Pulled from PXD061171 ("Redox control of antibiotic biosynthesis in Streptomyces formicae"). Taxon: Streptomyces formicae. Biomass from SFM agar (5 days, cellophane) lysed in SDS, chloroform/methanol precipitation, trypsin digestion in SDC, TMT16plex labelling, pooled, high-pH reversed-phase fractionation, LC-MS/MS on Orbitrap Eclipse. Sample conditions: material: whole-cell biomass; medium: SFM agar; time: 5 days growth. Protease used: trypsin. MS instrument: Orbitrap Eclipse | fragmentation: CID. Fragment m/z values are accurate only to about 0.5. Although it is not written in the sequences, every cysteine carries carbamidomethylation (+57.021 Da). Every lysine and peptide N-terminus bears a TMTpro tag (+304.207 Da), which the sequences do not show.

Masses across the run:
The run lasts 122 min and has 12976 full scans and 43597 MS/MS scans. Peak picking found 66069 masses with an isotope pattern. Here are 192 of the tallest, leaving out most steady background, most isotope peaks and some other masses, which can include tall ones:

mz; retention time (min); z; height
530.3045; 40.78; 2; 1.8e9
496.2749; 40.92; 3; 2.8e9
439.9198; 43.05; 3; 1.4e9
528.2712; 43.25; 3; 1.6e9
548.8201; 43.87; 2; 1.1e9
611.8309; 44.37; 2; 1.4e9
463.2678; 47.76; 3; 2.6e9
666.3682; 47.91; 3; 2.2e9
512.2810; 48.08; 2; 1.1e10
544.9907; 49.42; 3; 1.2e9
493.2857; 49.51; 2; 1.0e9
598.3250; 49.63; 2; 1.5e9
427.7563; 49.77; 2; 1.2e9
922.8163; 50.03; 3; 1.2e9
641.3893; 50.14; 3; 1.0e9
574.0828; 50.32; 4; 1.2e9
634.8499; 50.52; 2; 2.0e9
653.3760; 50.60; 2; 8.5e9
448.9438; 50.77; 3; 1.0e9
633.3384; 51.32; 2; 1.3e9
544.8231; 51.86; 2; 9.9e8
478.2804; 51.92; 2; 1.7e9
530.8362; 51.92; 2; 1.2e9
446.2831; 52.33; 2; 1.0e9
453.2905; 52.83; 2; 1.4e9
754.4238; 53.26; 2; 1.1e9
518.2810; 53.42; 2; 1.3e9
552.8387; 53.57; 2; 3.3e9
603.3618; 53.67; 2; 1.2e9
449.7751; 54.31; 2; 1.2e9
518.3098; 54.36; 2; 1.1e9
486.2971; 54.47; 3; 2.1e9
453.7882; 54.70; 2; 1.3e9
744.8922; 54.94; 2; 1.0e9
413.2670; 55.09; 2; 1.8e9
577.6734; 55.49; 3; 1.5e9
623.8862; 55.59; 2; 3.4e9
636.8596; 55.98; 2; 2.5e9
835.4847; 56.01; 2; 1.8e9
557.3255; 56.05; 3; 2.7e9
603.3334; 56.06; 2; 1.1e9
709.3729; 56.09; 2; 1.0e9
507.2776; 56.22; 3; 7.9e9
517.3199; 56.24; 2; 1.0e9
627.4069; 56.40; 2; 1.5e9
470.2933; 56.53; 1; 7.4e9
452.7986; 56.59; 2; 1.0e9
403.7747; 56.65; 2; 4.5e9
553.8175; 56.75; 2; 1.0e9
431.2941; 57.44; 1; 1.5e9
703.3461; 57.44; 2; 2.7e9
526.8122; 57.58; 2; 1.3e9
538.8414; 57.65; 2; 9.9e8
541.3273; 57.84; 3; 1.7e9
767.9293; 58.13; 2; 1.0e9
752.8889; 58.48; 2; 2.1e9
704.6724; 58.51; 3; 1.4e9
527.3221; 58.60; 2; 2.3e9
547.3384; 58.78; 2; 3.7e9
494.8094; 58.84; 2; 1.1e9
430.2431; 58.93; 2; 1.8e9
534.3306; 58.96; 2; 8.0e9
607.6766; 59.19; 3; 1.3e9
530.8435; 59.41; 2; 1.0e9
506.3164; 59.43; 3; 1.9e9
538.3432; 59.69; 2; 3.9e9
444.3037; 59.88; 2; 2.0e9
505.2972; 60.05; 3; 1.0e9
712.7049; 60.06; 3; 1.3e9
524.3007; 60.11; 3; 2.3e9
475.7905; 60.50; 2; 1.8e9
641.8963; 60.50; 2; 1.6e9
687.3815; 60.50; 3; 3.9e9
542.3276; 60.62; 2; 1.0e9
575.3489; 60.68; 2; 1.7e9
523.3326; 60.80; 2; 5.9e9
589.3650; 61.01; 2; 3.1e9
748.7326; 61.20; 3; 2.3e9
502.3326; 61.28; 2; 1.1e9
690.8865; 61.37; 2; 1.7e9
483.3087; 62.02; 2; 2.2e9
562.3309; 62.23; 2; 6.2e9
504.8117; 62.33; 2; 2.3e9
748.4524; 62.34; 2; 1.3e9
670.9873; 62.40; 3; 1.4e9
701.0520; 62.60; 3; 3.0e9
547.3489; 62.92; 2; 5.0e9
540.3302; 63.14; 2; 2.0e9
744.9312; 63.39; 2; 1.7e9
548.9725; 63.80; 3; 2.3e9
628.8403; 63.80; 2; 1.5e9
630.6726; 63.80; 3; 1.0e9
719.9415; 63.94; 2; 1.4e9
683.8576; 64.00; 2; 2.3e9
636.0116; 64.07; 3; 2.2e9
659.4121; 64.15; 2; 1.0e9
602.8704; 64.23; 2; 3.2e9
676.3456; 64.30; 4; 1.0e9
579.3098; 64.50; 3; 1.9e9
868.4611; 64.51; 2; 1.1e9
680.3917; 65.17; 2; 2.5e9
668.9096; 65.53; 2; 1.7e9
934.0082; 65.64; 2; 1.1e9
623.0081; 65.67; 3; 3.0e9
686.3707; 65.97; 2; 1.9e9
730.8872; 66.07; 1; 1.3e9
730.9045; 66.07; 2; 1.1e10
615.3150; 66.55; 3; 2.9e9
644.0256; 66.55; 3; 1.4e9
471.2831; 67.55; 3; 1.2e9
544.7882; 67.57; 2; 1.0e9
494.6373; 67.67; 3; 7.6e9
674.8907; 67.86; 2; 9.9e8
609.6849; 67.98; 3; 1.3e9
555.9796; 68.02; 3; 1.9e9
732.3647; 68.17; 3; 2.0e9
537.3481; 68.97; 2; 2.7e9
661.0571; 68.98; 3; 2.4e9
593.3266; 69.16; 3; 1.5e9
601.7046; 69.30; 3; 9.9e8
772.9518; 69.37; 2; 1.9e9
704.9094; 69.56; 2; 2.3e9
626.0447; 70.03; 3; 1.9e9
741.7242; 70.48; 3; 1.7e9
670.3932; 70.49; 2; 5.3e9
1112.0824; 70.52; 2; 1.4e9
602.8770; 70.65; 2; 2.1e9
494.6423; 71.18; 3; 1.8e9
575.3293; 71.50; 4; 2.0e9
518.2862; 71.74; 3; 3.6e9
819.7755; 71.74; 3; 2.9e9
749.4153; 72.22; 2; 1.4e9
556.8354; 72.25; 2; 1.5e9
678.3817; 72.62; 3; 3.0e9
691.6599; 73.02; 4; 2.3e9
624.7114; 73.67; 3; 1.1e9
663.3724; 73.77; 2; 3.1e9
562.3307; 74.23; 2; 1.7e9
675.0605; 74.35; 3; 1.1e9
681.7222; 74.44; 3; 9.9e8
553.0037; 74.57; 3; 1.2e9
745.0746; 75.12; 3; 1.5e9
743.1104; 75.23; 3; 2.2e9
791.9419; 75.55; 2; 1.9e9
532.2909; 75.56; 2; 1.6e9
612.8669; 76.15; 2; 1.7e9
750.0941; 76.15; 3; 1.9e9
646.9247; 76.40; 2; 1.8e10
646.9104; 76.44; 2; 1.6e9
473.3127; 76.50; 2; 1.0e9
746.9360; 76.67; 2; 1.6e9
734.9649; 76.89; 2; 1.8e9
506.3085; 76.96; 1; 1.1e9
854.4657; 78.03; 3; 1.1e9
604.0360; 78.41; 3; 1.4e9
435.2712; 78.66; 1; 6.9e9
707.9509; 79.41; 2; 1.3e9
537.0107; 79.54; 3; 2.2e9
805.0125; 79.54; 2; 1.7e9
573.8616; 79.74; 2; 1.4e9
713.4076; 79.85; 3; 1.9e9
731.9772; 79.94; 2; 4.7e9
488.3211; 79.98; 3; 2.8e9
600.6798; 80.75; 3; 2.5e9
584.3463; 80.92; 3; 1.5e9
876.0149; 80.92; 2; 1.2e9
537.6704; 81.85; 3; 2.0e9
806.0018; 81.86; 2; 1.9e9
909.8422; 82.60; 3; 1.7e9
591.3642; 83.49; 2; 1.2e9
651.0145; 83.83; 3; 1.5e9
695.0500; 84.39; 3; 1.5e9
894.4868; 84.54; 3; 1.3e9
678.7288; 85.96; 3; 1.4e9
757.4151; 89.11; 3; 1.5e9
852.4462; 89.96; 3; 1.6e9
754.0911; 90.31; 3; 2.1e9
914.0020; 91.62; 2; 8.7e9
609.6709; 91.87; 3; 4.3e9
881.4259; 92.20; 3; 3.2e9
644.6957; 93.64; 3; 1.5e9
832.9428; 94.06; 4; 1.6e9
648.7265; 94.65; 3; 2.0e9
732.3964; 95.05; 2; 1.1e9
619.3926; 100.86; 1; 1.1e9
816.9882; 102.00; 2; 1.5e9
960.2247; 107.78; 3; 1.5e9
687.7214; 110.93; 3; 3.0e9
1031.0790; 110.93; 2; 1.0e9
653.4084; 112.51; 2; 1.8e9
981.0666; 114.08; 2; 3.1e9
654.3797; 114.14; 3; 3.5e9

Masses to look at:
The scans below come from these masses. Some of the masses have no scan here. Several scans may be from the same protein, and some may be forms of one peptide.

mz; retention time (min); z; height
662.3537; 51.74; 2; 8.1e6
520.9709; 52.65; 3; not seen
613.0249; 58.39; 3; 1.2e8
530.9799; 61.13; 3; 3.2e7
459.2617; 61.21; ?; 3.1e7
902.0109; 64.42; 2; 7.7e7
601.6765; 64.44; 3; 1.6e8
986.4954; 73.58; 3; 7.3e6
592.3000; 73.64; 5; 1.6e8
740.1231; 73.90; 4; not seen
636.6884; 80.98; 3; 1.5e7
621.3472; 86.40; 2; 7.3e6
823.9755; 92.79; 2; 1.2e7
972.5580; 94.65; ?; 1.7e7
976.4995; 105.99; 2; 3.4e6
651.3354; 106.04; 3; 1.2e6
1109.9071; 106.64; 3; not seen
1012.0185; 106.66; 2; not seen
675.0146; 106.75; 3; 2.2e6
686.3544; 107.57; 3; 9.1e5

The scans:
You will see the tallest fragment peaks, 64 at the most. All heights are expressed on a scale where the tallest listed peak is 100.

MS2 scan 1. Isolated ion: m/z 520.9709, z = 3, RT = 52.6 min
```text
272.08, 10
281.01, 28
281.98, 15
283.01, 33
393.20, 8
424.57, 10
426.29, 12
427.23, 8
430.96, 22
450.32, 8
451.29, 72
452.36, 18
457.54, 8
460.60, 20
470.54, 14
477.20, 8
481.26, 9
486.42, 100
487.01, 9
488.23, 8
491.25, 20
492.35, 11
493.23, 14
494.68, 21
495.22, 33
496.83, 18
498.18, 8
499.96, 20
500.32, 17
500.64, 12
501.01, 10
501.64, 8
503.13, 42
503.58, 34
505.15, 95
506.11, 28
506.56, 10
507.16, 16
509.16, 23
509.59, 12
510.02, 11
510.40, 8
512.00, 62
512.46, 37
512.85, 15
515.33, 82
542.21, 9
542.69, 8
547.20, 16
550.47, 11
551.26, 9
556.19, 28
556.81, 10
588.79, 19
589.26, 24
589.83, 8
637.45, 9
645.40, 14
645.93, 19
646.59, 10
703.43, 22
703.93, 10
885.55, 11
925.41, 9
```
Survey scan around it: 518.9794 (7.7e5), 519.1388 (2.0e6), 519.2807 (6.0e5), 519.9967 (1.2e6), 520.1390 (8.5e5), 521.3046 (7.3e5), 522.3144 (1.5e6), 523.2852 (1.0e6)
Ion assignments: 515.33: parent-H2O(3+) | 451.29: y(1) | 512.00: y(7)(2+) | 491.25: b(7)(2+) | 452.36: y(1)+i | 637.45: y(3)
Assignment: PHQLSGGEK, 85%
From: ABC transporter, ATP-binding protein (KY5_7459, A0A291QLS1)

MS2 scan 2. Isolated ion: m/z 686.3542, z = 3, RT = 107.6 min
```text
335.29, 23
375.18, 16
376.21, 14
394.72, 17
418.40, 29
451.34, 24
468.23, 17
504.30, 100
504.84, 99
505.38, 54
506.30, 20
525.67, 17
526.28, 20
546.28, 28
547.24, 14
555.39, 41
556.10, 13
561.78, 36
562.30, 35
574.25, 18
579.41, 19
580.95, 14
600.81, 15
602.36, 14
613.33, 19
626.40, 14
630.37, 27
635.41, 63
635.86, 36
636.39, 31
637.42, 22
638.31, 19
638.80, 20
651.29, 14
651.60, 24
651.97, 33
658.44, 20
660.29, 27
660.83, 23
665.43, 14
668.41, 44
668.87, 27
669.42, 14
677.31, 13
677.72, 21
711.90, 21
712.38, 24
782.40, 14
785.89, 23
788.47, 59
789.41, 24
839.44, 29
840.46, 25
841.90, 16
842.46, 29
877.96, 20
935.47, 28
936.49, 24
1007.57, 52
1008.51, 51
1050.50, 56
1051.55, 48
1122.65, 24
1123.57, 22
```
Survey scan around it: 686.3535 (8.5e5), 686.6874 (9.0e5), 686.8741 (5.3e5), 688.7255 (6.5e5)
Ion assignments: 504.30: y(9)(2+) | 635.41: y(5) | 788.47: b(4) | 1050.50: b(6) | 1007.57: y(9) | 561.78: y(10)(2+) | 839.44: y(7) | 935.47: b(5) | 789.41: b(4)+i | 1122.65: y(10) | 785.89: b(11)(2+) | 711.90: b(10)(2+) | 638.80: b(9)(2+) | 375.18: y(3) | 841.90: b(12)(2+) or y(14)(2+) | 600.81: b(8)-H2O(2+) | 782.40: y(6) | 602.36: b(3)
Assignment: AEPWFDPAGFFLAER, 99%
From: Mycothiol acetyltransferase (mshD, A0A291QAJ3)

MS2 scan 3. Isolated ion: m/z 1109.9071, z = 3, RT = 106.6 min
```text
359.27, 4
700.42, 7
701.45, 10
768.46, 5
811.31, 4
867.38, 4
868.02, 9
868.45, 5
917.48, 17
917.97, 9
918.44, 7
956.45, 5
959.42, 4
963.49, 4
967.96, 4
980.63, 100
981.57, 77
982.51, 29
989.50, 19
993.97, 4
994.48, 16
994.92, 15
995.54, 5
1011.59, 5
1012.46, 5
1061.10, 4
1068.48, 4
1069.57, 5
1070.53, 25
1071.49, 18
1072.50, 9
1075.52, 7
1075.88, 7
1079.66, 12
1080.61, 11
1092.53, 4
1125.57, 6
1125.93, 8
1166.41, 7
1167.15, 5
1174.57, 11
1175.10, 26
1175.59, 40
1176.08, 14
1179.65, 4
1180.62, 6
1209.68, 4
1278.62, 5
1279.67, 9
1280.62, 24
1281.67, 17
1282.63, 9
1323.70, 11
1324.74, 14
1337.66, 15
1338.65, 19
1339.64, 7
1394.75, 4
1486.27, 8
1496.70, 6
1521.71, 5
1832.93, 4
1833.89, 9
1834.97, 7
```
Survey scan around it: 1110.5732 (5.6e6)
Ion assignments: 980.63: y(9) | 981.57: y(9)+i | 1070.53: b(6) | 1280.62: b(8) | 1071.49: b(6)+i | 1281.67: b(8)+i | 1337.66: b(9) | 1079.66: y(10) | 1323.70: y(12) | 1174.57: b(18)(2+) | 956.45: b(5) | 768.46: y(7) | 963.49: y(9)-NH3 | 993.97: b(15)-H2O(2+) | 1394.75: y(13) | 359.27: y(3) | 1832.93: b(13)
Assignment: NCETFNPLGPWLVTADEVPDPQALALR, 90%
From: 2-hydroxyhepta-2,4-diene-1,7-dioate isomerase (KY5_3012c, A0A291Q8A1)

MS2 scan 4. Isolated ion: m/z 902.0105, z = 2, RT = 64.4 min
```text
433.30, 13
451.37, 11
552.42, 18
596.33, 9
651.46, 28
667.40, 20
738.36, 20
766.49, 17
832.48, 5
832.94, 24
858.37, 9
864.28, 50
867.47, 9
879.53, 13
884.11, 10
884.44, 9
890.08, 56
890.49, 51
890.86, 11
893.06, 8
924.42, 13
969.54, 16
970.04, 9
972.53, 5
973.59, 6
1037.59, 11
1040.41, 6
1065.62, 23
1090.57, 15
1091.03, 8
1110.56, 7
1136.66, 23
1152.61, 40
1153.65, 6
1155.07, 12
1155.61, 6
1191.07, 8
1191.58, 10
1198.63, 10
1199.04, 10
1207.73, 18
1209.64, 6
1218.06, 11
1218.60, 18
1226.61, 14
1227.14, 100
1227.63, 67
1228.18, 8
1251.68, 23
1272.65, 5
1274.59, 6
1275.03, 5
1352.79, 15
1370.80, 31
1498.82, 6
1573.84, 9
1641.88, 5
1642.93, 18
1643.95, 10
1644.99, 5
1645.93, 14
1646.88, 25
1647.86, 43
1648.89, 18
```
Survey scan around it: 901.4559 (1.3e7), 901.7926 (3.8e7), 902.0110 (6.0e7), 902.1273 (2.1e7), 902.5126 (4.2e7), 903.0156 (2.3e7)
Ion assignments: 1152.61: b(8) | 1370.80: y(10) | 651.46: y(3) | 1065.62: y(7) | 1136.66: y(8) | 1251.68: b(9) | 738.36: b(4) | 667.40: b(3) | 1207.73: y(9) | 552.42: y(2) | 766.49: y(4) | 1352.79: b(10) or y(10)-H2O | 924.42: b(6) | 433.30: b(1) | 879.53: y(5) | 1037.59: b(7) | 451.37: y(1) | 596.33: b(2) | 893.06: parent-H2O(2+) | 1153.65: b(8)+i
Assignment: QYAAGELDVTK, 99%
From: 3-methylmercaptopropionyl-CoA ligase (DmdB) (KY5_3951c, A0A291QB85)

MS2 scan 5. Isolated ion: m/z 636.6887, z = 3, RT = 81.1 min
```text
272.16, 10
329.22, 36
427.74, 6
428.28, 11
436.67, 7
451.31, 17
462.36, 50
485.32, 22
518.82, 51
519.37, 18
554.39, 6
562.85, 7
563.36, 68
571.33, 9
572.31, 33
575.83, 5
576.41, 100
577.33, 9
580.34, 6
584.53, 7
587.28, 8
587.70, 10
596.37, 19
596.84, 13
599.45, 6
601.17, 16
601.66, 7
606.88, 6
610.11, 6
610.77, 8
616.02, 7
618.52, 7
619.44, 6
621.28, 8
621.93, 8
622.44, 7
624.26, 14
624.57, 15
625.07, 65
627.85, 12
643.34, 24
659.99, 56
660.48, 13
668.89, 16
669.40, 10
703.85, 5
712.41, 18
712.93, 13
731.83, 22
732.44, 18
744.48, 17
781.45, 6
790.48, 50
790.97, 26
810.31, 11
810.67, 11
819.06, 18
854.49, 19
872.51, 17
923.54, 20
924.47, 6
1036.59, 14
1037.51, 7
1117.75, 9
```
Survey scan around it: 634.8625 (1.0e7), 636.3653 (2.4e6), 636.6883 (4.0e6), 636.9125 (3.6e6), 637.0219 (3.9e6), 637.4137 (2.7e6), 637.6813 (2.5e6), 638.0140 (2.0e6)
Ion assignments: 659.99: b(9)-H2O(2+) | 518.82: b(6)(2+) | 462.36: b(5)(2+) | 790.48: b(12)(2+) | 329.22: y(3) | 572.31: y(6) | 643.34: y(7) | 485.32: y(5) | 923.54: b(5) | 854.49: y(9)-H2O | 712.41: b(10)(2+) | 819.06: b(13)(2+) | 872.51: y(9) | 744.48: y(8) | 668.89: b(9)(2+) | 624.57: b(8)-H2O(2+) | 1036.59: b(6) | 428.28: y(4) | 272.16: y(2) | 1037.51: b(6)+i | 436.67: y(9)(2+) | 427.74: y(9)-H2O(2+) | 924.47: b(5)+i | 781.45: b(12)-H2O(2+) | 554.39: y(6)-H2O
Assignment: QTFELLQTASGVGPR, 99%
From: Holliday junction branch migration complex subunit RuvA (ruvA, A0A291Q3L8)

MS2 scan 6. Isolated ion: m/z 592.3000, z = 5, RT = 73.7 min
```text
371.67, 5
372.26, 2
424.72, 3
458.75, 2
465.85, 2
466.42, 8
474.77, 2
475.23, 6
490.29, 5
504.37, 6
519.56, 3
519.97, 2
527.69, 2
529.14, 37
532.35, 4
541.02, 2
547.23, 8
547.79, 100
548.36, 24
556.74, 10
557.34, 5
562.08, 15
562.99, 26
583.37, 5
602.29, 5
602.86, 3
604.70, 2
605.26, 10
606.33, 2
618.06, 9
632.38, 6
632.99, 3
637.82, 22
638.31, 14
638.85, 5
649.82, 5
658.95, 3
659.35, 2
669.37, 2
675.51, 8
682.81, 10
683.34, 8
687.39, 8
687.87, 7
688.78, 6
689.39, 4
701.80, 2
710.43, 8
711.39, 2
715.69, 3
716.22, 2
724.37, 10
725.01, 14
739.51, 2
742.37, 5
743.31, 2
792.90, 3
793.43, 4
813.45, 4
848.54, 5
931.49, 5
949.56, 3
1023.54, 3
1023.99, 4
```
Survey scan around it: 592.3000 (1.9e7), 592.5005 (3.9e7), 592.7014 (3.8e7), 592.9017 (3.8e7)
Ion assignments: 529.14: b(11)(3+) | 637.82: y(12)(2+) | 562.08: b(12)(3+) | 724.37: b(10)(2+) or y(6)-H2O | 605.26: y(5) | 682.81: b(16)(3+) | 675.51: y(19)(3+) | 710.43: b(3) | 687.39: y(13)(2+) | 742.37: y(6) | 490.29: y(4) | 813.45: y(7) | 1023.54: b(16)(2+) | 743.31: y(6)+i | 711.39: b(3)+i | 606.33: y(5)+i
Assignment: YLESHEEALAHVAGYAVAHDVSER, 99%
From: 2-hydroxyhepta-2,4-diene-1,7-dioate isomerase (KY5_3012c, A0A291Q8A1)

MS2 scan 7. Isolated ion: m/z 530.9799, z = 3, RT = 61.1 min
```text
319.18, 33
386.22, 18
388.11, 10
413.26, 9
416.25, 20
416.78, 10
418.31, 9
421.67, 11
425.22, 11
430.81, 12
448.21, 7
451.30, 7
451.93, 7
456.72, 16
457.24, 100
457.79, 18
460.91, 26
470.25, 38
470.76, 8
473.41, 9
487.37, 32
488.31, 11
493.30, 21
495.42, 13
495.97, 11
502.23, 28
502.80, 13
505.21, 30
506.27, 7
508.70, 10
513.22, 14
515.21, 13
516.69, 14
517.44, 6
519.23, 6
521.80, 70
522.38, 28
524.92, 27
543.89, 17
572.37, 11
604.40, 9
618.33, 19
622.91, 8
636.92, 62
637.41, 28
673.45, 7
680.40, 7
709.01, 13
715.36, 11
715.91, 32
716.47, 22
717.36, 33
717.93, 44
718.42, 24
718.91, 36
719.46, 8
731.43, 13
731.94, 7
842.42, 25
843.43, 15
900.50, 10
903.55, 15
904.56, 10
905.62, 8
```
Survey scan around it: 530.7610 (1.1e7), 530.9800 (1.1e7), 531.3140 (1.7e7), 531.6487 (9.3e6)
Ion assignments: 636.92: b(10)(2+) | 319.18: y(3) | 487.37: b(7)(2+) | 505.21: y(5) | 618.33: y(6) | 543.89: b(8)(2+) | 731.43: y(7) | 709.01: b(12)(2+) | 430.81: b(6)(2+) | 572.37: b(9)(2+) | 448.21: y(4) | 506.27: y(5)+i | 680.40: b(11)(2+)
Assignment: RALGSALLGESGR, 99%
From: Mycothiol acetyltransferase (mshD, A0A291QAJ3)

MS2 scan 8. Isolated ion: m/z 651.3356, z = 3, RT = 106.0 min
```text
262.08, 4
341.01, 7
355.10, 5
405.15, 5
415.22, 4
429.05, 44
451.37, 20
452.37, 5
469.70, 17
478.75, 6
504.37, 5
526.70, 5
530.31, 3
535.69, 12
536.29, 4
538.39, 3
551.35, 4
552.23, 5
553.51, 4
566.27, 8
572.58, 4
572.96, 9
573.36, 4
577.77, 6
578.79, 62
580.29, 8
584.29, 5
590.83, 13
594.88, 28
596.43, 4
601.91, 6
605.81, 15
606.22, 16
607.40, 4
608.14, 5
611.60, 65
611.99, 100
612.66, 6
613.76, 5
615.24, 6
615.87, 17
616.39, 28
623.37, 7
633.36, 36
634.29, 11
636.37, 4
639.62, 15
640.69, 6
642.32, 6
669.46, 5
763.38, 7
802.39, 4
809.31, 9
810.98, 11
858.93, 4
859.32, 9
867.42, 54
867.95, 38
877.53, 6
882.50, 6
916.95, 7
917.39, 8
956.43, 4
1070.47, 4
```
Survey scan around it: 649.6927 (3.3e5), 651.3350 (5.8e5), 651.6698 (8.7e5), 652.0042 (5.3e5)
Ion assignments: 867.42: b(12)(2+) | 810.98: b(11)(2+) | 809.31: b(4) | 916.95: b(13)(2+) | 882.50: y(8) | 615.24: y(5) | 584.29: b(7)(2+) | 669.46: b(9)(2+) | 1070.47: b(6) | 956.43: b(5) | 551.35: a(2)
Assignment: NCETFNPLGPWLVT, 90%
From: 2-hydroxyhepta-2,4-diene-1,7-dioate isomerase (KY5_3012c, A0A291Q8A1)

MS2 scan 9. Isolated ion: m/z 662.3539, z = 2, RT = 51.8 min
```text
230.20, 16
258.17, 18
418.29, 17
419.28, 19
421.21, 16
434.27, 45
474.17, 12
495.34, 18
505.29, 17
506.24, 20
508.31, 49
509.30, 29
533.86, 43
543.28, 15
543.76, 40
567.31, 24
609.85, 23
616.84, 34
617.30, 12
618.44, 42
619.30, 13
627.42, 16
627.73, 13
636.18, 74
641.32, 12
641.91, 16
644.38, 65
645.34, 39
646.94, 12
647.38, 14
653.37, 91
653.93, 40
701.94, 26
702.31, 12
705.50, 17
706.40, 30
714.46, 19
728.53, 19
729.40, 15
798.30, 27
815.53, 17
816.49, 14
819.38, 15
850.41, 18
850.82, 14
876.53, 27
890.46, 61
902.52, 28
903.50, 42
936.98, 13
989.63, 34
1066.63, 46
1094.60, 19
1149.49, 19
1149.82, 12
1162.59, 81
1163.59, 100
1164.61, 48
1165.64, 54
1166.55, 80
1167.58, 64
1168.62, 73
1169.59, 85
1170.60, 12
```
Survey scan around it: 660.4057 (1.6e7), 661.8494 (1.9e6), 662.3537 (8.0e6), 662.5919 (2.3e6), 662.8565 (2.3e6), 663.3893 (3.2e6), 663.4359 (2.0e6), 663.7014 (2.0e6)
Ion assignments: 653.37: parent-H2O(2+) | 890.46: y(8) | 434.27: b(1) | 618.44: b(3) | 989.63: b(7) | 706.40: y(6) | 876.53: b(6) | 1149.49: b(8) | 705.50: b(4) | 505.29: b(2) | 819.38: y(7) | 619.30: y(5)
Assignment: EALSGNLCR, 99%
From: (2Fe-2S)-binding protein (J4032_11400, A0ABY3WHK2)

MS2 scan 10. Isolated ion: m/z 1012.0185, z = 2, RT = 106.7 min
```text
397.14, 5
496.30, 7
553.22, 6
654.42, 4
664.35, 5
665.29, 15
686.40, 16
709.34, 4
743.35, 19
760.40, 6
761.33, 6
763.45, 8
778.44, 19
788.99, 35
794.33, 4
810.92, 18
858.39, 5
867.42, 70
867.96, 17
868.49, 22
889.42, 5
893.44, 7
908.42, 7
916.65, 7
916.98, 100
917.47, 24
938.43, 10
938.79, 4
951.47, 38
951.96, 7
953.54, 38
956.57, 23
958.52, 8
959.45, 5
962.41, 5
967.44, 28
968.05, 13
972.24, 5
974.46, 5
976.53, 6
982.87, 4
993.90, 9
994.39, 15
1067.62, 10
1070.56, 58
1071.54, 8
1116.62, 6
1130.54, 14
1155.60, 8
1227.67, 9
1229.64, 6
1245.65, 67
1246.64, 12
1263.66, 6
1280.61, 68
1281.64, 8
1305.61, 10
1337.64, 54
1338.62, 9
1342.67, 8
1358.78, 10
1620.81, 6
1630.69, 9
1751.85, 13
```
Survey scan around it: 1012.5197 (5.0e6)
Against scan 8, this peptide measures about 71.04 Da heavier. The peaks in common include scan 8's b(5) and b(6). Moved by the same mass: that scan's y(5) to 686.40 (y(6) here), y(8) to 953.54 (y(9) here).
Ion assignments: 1280.61: b(8) | 1070.56: b(6) | 1337.64: b(9) | 953.54: y(9) | 956.57: b(5) | 743.35: y(7) | 686.40: y(6) | 938.43: b(5)-H2O | 1067.62: y(10) | 1338.62: b(9)+i | 1281.64: b(8)+i | 1071.54: b(6)+i | 1263.66: b(8)-NH3 | 1620.81: b(11)
Assignment: NCETFNPLGPWLVTA, 90%
From: 2-hydroxyhepta-2,4-diene-1,7-dioate isomerase (KY5_3012c, A0A291Q8A1)

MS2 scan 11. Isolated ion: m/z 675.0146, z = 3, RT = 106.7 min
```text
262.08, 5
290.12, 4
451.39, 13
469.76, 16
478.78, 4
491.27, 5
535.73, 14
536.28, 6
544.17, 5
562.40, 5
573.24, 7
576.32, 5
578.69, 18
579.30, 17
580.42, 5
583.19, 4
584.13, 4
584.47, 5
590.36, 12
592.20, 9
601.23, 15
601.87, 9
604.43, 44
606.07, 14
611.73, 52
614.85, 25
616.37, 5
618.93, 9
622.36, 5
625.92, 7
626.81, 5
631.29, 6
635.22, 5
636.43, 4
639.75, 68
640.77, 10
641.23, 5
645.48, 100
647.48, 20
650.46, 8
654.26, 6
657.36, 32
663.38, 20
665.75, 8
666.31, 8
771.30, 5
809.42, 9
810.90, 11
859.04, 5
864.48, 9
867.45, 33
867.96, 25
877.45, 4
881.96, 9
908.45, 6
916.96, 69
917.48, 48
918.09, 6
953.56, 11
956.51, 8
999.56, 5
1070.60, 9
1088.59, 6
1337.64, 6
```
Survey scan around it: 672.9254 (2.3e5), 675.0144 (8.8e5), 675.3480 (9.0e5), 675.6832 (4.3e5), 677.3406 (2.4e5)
The same neutral mass as scan 10, in a different charge state and at about the same time. Recurring here: scan 10's b(5), b(6), b(9) and y(9).
Ion assignments: 916.96: b(13)(2+) | 867.45: b(12)(2+) | 579.30: b(2) | 953.56: y(9) | 810.90: b(11)(2+) | 1070.60: b(6) | 809.42: b(4) | 956.51: b(5) | 1337.64: b(9) | 580.42: b(2)+i | 562.40: b(2)-NH3 | 584.47: b(7)(2+) | 290.12: y(3)
Assignment: NCETFNPLGPWLVTA, 90%
From: 2-hydroxyhepta-2,4-diene-1,7-dioate isomerase (KY5_3012c, A0A291Q8A1)

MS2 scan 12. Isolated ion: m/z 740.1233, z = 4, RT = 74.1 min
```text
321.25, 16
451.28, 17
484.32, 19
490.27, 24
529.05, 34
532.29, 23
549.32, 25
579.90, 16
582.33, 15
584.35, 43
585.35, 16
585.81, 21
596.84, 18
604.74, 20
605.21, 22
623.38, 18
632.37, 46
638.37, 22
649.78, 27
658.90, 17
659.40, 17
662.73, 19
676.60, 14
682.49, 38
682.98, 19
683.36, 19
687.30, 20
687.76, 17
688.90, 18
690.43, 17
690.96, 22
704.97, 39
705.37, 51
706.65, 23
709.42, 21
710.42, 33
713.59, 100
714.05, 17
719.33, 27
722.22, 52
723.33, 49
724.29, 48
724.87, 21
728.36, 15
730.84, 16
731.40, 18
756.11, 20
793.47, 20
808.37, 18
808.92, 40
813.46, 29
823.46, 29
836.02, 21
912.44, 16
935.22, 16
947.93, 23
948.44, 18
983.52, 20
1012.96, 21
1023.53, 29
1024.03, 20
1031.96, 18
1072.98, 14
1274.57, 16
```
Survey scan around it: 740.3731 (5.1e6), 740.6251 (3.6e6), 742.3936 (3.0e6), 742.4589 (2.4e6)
Same neutral mass as scan 6, at another charge and at about the same time. The peaks in common include that scan's b(3), b(16)(2+), b(16)(3+), y(4), y(5), y(7) and y(13)(2+).
Ion assignments: 632.37: b(8)(2+) or y(18)(3+) | 682.49: a(3) | 710.42: b(3) | 1023.53: b(16)(2+) | 813.46: y(7) | 490.27: y(4) | 947.93: y(18)(2+) | 532.29: b(6)(2+) | 605.21: y(5) | 1012.96: y(19)(2+) | 687.30: y(13)(2+) | 983.52: y(9) | 756.11: y(14)(2+) | 682.98: b(16)(3+) | 688.90: b(9)(2+) | 596.84: b(7)(2+) | 912.44: y(8) | 1274.57: y(12) | 1072.98: b(17)(2+)
Assignment: YLESHEEALAHVAGYAVAHDVSER, 99%
From: 2-hydroxyhepta-2,4-diene-1,7-dioate isomerase (KY5_3012c, A0A291Q8A1)

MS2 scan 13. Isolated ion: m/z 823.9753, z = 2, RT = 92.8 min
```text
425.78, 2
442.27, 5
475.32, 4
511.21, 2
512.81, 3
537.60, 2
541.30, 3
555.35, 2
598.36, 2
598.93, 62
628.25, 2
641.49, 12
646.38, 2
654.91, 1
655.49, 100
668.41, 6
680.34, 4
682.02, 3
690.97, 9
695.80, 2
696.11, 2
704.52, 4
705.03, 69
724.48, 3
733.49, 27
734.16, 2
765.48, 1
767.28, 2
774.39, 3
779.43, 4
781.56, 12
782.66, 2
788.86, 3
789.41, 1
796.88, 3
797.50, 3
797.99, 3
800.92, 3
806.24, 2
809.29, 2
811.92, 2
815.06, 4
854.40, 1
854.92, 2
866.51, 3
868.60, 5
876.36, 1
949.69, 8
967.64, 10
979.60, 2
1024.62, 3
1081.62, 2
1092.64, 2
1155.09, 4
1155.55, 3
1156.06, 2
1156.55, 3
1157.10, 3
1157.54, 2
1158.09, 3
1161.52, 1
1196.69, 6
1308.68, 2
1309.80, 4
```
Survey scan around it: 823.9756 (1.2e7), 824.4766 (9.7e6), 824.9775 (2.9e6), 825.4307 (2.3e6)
Ion assignments: 655.49: b(10)(2+) | 705.03: b(11)(2+) | 598.93: b(9)(2+) | 733.49: b(12)(2+) | 781.56: b(4) | 967.64: b(6) | 949.69: b(6)-H2O | 668.41: b(3) | 1196.69: b(9) | 868.60: b(5) | 442.27: b(1) | 815.06: parent-H2O(2+) | 779.43: y(8) | 680.34: y(7) | 1309.80: b(10) | 866.51: y(9) | 1024.62: b(7) | 1081.62: b(8) | 555.35: b(2) | 979.60: y(10) | 782.66: b(4)+i
Assignment: HLLLSVGGDLVGY, 99%
From: Mycothiol acetyltransferase (mshD, A0A291QAJ3)

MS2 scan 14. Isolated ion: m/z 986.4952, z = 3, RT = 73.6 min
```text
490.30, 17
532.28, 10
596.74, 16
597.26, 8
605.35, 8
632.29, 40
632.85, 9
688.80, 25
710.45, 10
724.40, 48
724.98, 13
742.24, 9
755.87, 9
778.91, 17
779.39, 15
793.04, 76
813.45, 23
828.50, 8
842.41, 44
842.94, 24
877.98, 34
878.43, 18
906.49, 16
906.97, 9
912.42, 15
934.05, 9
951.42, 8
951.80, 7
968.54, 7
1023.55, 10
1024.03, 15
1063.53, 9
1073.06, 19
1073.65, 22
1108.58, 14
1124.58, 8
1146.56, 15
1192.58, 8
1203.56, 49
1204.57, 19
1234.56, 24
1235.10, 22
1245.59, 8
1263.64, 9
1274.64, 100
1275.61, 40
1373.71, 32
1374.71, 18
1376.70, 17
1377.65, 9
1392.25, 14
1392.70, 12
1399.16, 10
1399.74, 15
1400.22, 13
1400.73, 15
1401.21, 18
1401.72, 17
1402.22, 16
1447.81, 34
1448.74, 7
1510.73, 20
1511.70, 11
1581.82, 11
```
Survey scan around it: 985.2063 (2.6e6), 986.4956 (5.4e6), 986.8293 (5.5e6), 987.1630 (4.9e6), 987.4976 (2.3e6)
Same neutral mass as scan 6, in a different charge state and at about the same time. Shared peaks include scan 6's b(3), b(16)(2+), y(4), y(5), y(6) and y(7).
Ion assignments: 1274.64: y(12) | 793.04: b(11)(2+) or y(22)(3+) | 1203.56: y(11) | 724.40: b(10)(2+) or y(6)-H2O | 842.41: b(12)(2+) | 1275.61: y(12)+i | 632.29: b(8)(2+) | 1447.81: b(10) | 877.98: b(13)(2+) | 1373.71: y(13) | 688.80: b(9)(2+) | 1234.56: b(20)(2+) | 813.45: y(7) | 1510.73: y(14) | 1073.06: b(17)(2+) | 1204.57: y(11)+i | 1374.71: y(13)+i | 1376.70: b(9) | 490.30: y(4) | 906.49: b(14)(2+) or a(5) | 596.74: b(7)(2+) | 912.42: y(8) | 1146.56: y(10) | 779.39: b(4)-H2O or b(19)-H2O(3+) | 1108.58: b(18)(2+) | 1392.25: b(23)(2+) | 1581.82: y(15) | 1511.70: y(14)+i | 710.45: b(3) | 532.28: b(6)(2+) | 1023.55: b(16)(2+) | 1263.64: b(8) | 1063.53: b(6) | 755.87: y(14)(2+) | 1377.65: b(9)+i | 742.24: y(6) | 1245.59: y(23)(2+) or b(8)-H2O | 1192.58: b(7) | 1124.58: y(21)(2+) | 605.35: y(5) | 1448.74: b(10)+i
Assignment: YLESHEEALAHVAGYAVAHDVSER, 99%
From: 2-hydroxyhepta-2,4-diene-1,7-dioate isomerase (KY5_3012c, A0A291Q8A1)

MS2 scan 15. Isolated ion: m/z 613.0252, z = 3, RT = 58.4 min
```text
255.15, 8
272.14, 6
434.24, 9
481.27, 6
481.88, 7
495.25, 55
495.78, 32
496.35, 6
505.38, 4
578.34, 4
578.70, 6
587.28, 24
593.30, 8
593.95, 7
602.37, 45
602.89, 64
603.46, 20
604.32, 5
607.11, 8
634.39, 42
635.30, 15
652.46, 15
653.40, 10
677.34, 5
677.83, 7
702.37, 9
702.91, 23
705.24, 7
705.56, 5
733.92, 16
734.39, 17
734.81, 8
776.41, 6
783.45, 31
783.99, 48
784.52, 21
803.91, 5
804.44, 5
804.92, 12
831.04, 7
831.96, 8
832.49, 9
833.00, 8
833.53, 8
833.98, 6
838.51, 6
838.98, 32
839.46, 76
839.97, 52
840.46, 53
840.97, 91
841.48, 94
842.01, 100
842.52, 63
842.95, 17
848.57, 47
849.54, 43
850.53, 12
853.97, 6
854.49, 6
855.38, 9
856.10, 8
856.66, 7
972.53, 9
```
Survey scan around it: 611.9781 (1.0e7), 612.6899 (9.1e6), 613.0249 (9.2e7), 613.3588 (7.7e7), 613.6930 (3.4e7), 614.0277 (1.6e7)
Ion assignments: 495.25: b(7)(2+) | 848.57: y(8) | 602.37: y(12)(2+) | 634.39: b(3) | 783.45: b(13)(2+) | 702.91: y(14)(2+) | 733.92: b(12)(2+) | 652.46: y(6) | 635.30: b(3)+i | 434.24: b(1) | 831.96: b(14)(2+) | 607.11: parent-H2O(3+) | 593.30: b(9)(2+) | 255.15: y(2)-NH3 | 705.24: b(4) | 272.14: y(2) | 776.41: b(5) | 505.38: b(2)
Assignment: EAEAAGRPVPALVPR, 99%
From: Luciferase-like protein (KY5_6589c, A0A291QJA2)

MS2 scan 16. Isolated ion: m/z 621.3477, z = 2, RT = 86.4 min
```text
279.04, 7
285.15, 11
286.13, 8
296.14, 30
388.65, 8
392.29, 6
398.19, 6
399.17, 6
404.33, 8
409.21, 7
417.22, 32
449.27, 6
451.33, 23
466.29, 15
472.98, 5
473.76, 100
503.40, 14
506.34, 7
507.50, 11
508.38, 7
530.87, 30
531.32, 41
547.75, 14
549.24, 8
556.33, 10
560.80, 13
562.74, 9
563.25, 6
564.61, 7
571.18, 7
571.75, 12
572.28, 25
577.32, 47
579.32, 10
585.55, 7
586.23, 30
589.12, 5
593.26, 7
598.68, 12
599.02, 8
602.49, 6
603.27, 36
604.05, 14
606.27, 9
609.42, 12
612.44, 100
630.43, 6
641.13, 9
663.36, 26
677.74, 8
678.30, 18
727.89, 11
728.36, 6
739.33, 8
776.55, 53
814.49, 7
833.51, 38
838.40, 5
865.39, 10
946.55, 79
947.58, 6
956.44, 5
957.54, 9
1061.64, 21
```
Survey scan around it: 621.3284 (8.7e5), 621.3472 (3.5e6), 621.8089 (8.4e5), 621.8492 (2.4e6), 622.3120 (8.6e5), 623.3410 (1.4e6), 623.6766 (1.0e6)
Ion assignments: 612.44: parent-H2O(2+) | 946.55: b(6) | 776.55: b(4) | 833.51: b(5) | 296.14: y(2) | 663.36: b(3) | 466.29: y(4) | 503.40: b(2) | 579.32: y(5) | 404.33: b(1) | 739.33: y(6) | 279.04: y(2)-NH3 | 409.21: y(3) | 947.58: b(6)+i | 449.27: y(4)-NH3 | 392.29: y(3)-NH3 | 838.40: y(7)
Assignment: VVCIGLNY, 99%
From: 2-hydroxyhepta-2,4-diene-1,7-dioate isomerase (KY5_3012c, A0A291Q8A1)

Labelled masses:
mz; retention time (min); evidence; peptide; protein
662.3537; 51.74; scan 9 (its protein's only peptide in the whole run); EALSGNLCR; (2Fe-2S)-binding protein (A0ABY3WHK2) (rests on one peptide)
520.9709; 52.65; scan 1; PHQLSGGEK; ABC transporter, ATP-binding protein (A0A291QLS1)
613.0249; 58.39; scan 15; EAEAAGRPVPALVPR; Luciferase-like protein (A0A291QJA2)
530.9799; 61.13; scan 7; RALGSALLGESGR; mshD
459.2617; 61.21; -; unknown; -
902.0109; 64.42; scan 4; QYAAGELDVTK; 3-methylmercaptopropionyl-CoA ligase (DmdB) (A0A291QB85)
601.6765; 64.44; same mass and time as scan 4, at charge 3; QYAAGELDVTK; 3-methylmercaptopropionyl-CoA ligase (DmdB) (A0A291QB85)
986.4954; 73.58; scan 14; YLESHEEALAHVAGYAVAHDVSER; 2-hydroxyhepta-2,4-diene-1,7-dioate isomerase (A0A291Q8A1)
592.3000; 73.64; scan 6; YLESHEEALAHVAGYAVAHDVSER; 2-hydroxyhepta-2,4-diene-1,7-dioate isomerase (A0A291Q8A1)
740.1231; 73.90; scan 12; YLESHEEALAHVAGYAVAHDVSER; 2-hydroxyhepta-2,4-diene-1,7-dioate isomerase (A0A291Q8A1)
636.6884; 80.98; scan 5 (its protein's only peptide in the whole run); QTFELLQTASGVGPR; ruvA (rests on one peptide)
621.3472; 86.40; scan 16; VVCIGLNY; 2-hydroxyhepta-2,4-diene-1,7-dioate isomerase (A0A291Q8A1)
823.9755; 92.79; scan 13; HLLLSVGGDLVGY; mshD
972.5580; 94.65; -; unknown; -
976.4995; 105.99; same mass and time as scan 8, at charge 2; NCETFNPLGPWLVT; 2-hydroxyhepta-2,4-diene-1,7-dioate isomerase (A0A291Q8A1)
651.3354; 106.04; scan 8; NCETFNPLGPWLVT; 2-hydroxyhepta-2,4-diene-1,7-dioate isomerase (A0A291Q8A1)
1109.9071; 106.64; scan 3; NCETFNPLGPWLVTADEVPDPQALALR; 2-hydroxyhepta-2,4-diene-1,7-dioate isomerase (A0A291Q8A1)
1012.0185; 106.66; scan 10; NCETFNPLGPWLVTA; 2-hydroxyhepta-2,4-diene-1,7-dioate isomerase (A0A291Q8A1)
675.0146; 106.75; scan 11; NCETFNPLGPWLVTA; 2-hydroxyhepta-2,4-diene-1,7-dioate isomerase (A0A291Q8A1)
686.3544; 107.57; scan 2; AEPWFDPAGFFLAER; mshD

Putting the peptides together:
- Scans 2, 7 and 13: 3 peptides of Mycothiol acetyltransferase (mshD, A0A291QAJ3). These scans cover residues 67-79, 108-120 and 210-224 of its 312 residues.
- Scans 3, 6, 8, 10, 11, 12, 14 and 16: 5 peptides of 2-hydroxyhepta-2,4-diene-1,7-dioate isomerase (KY5_3012c, A0A291Q8A1). These scans cover residues 76-83, 140-163 and 178-204 of its 285 residues.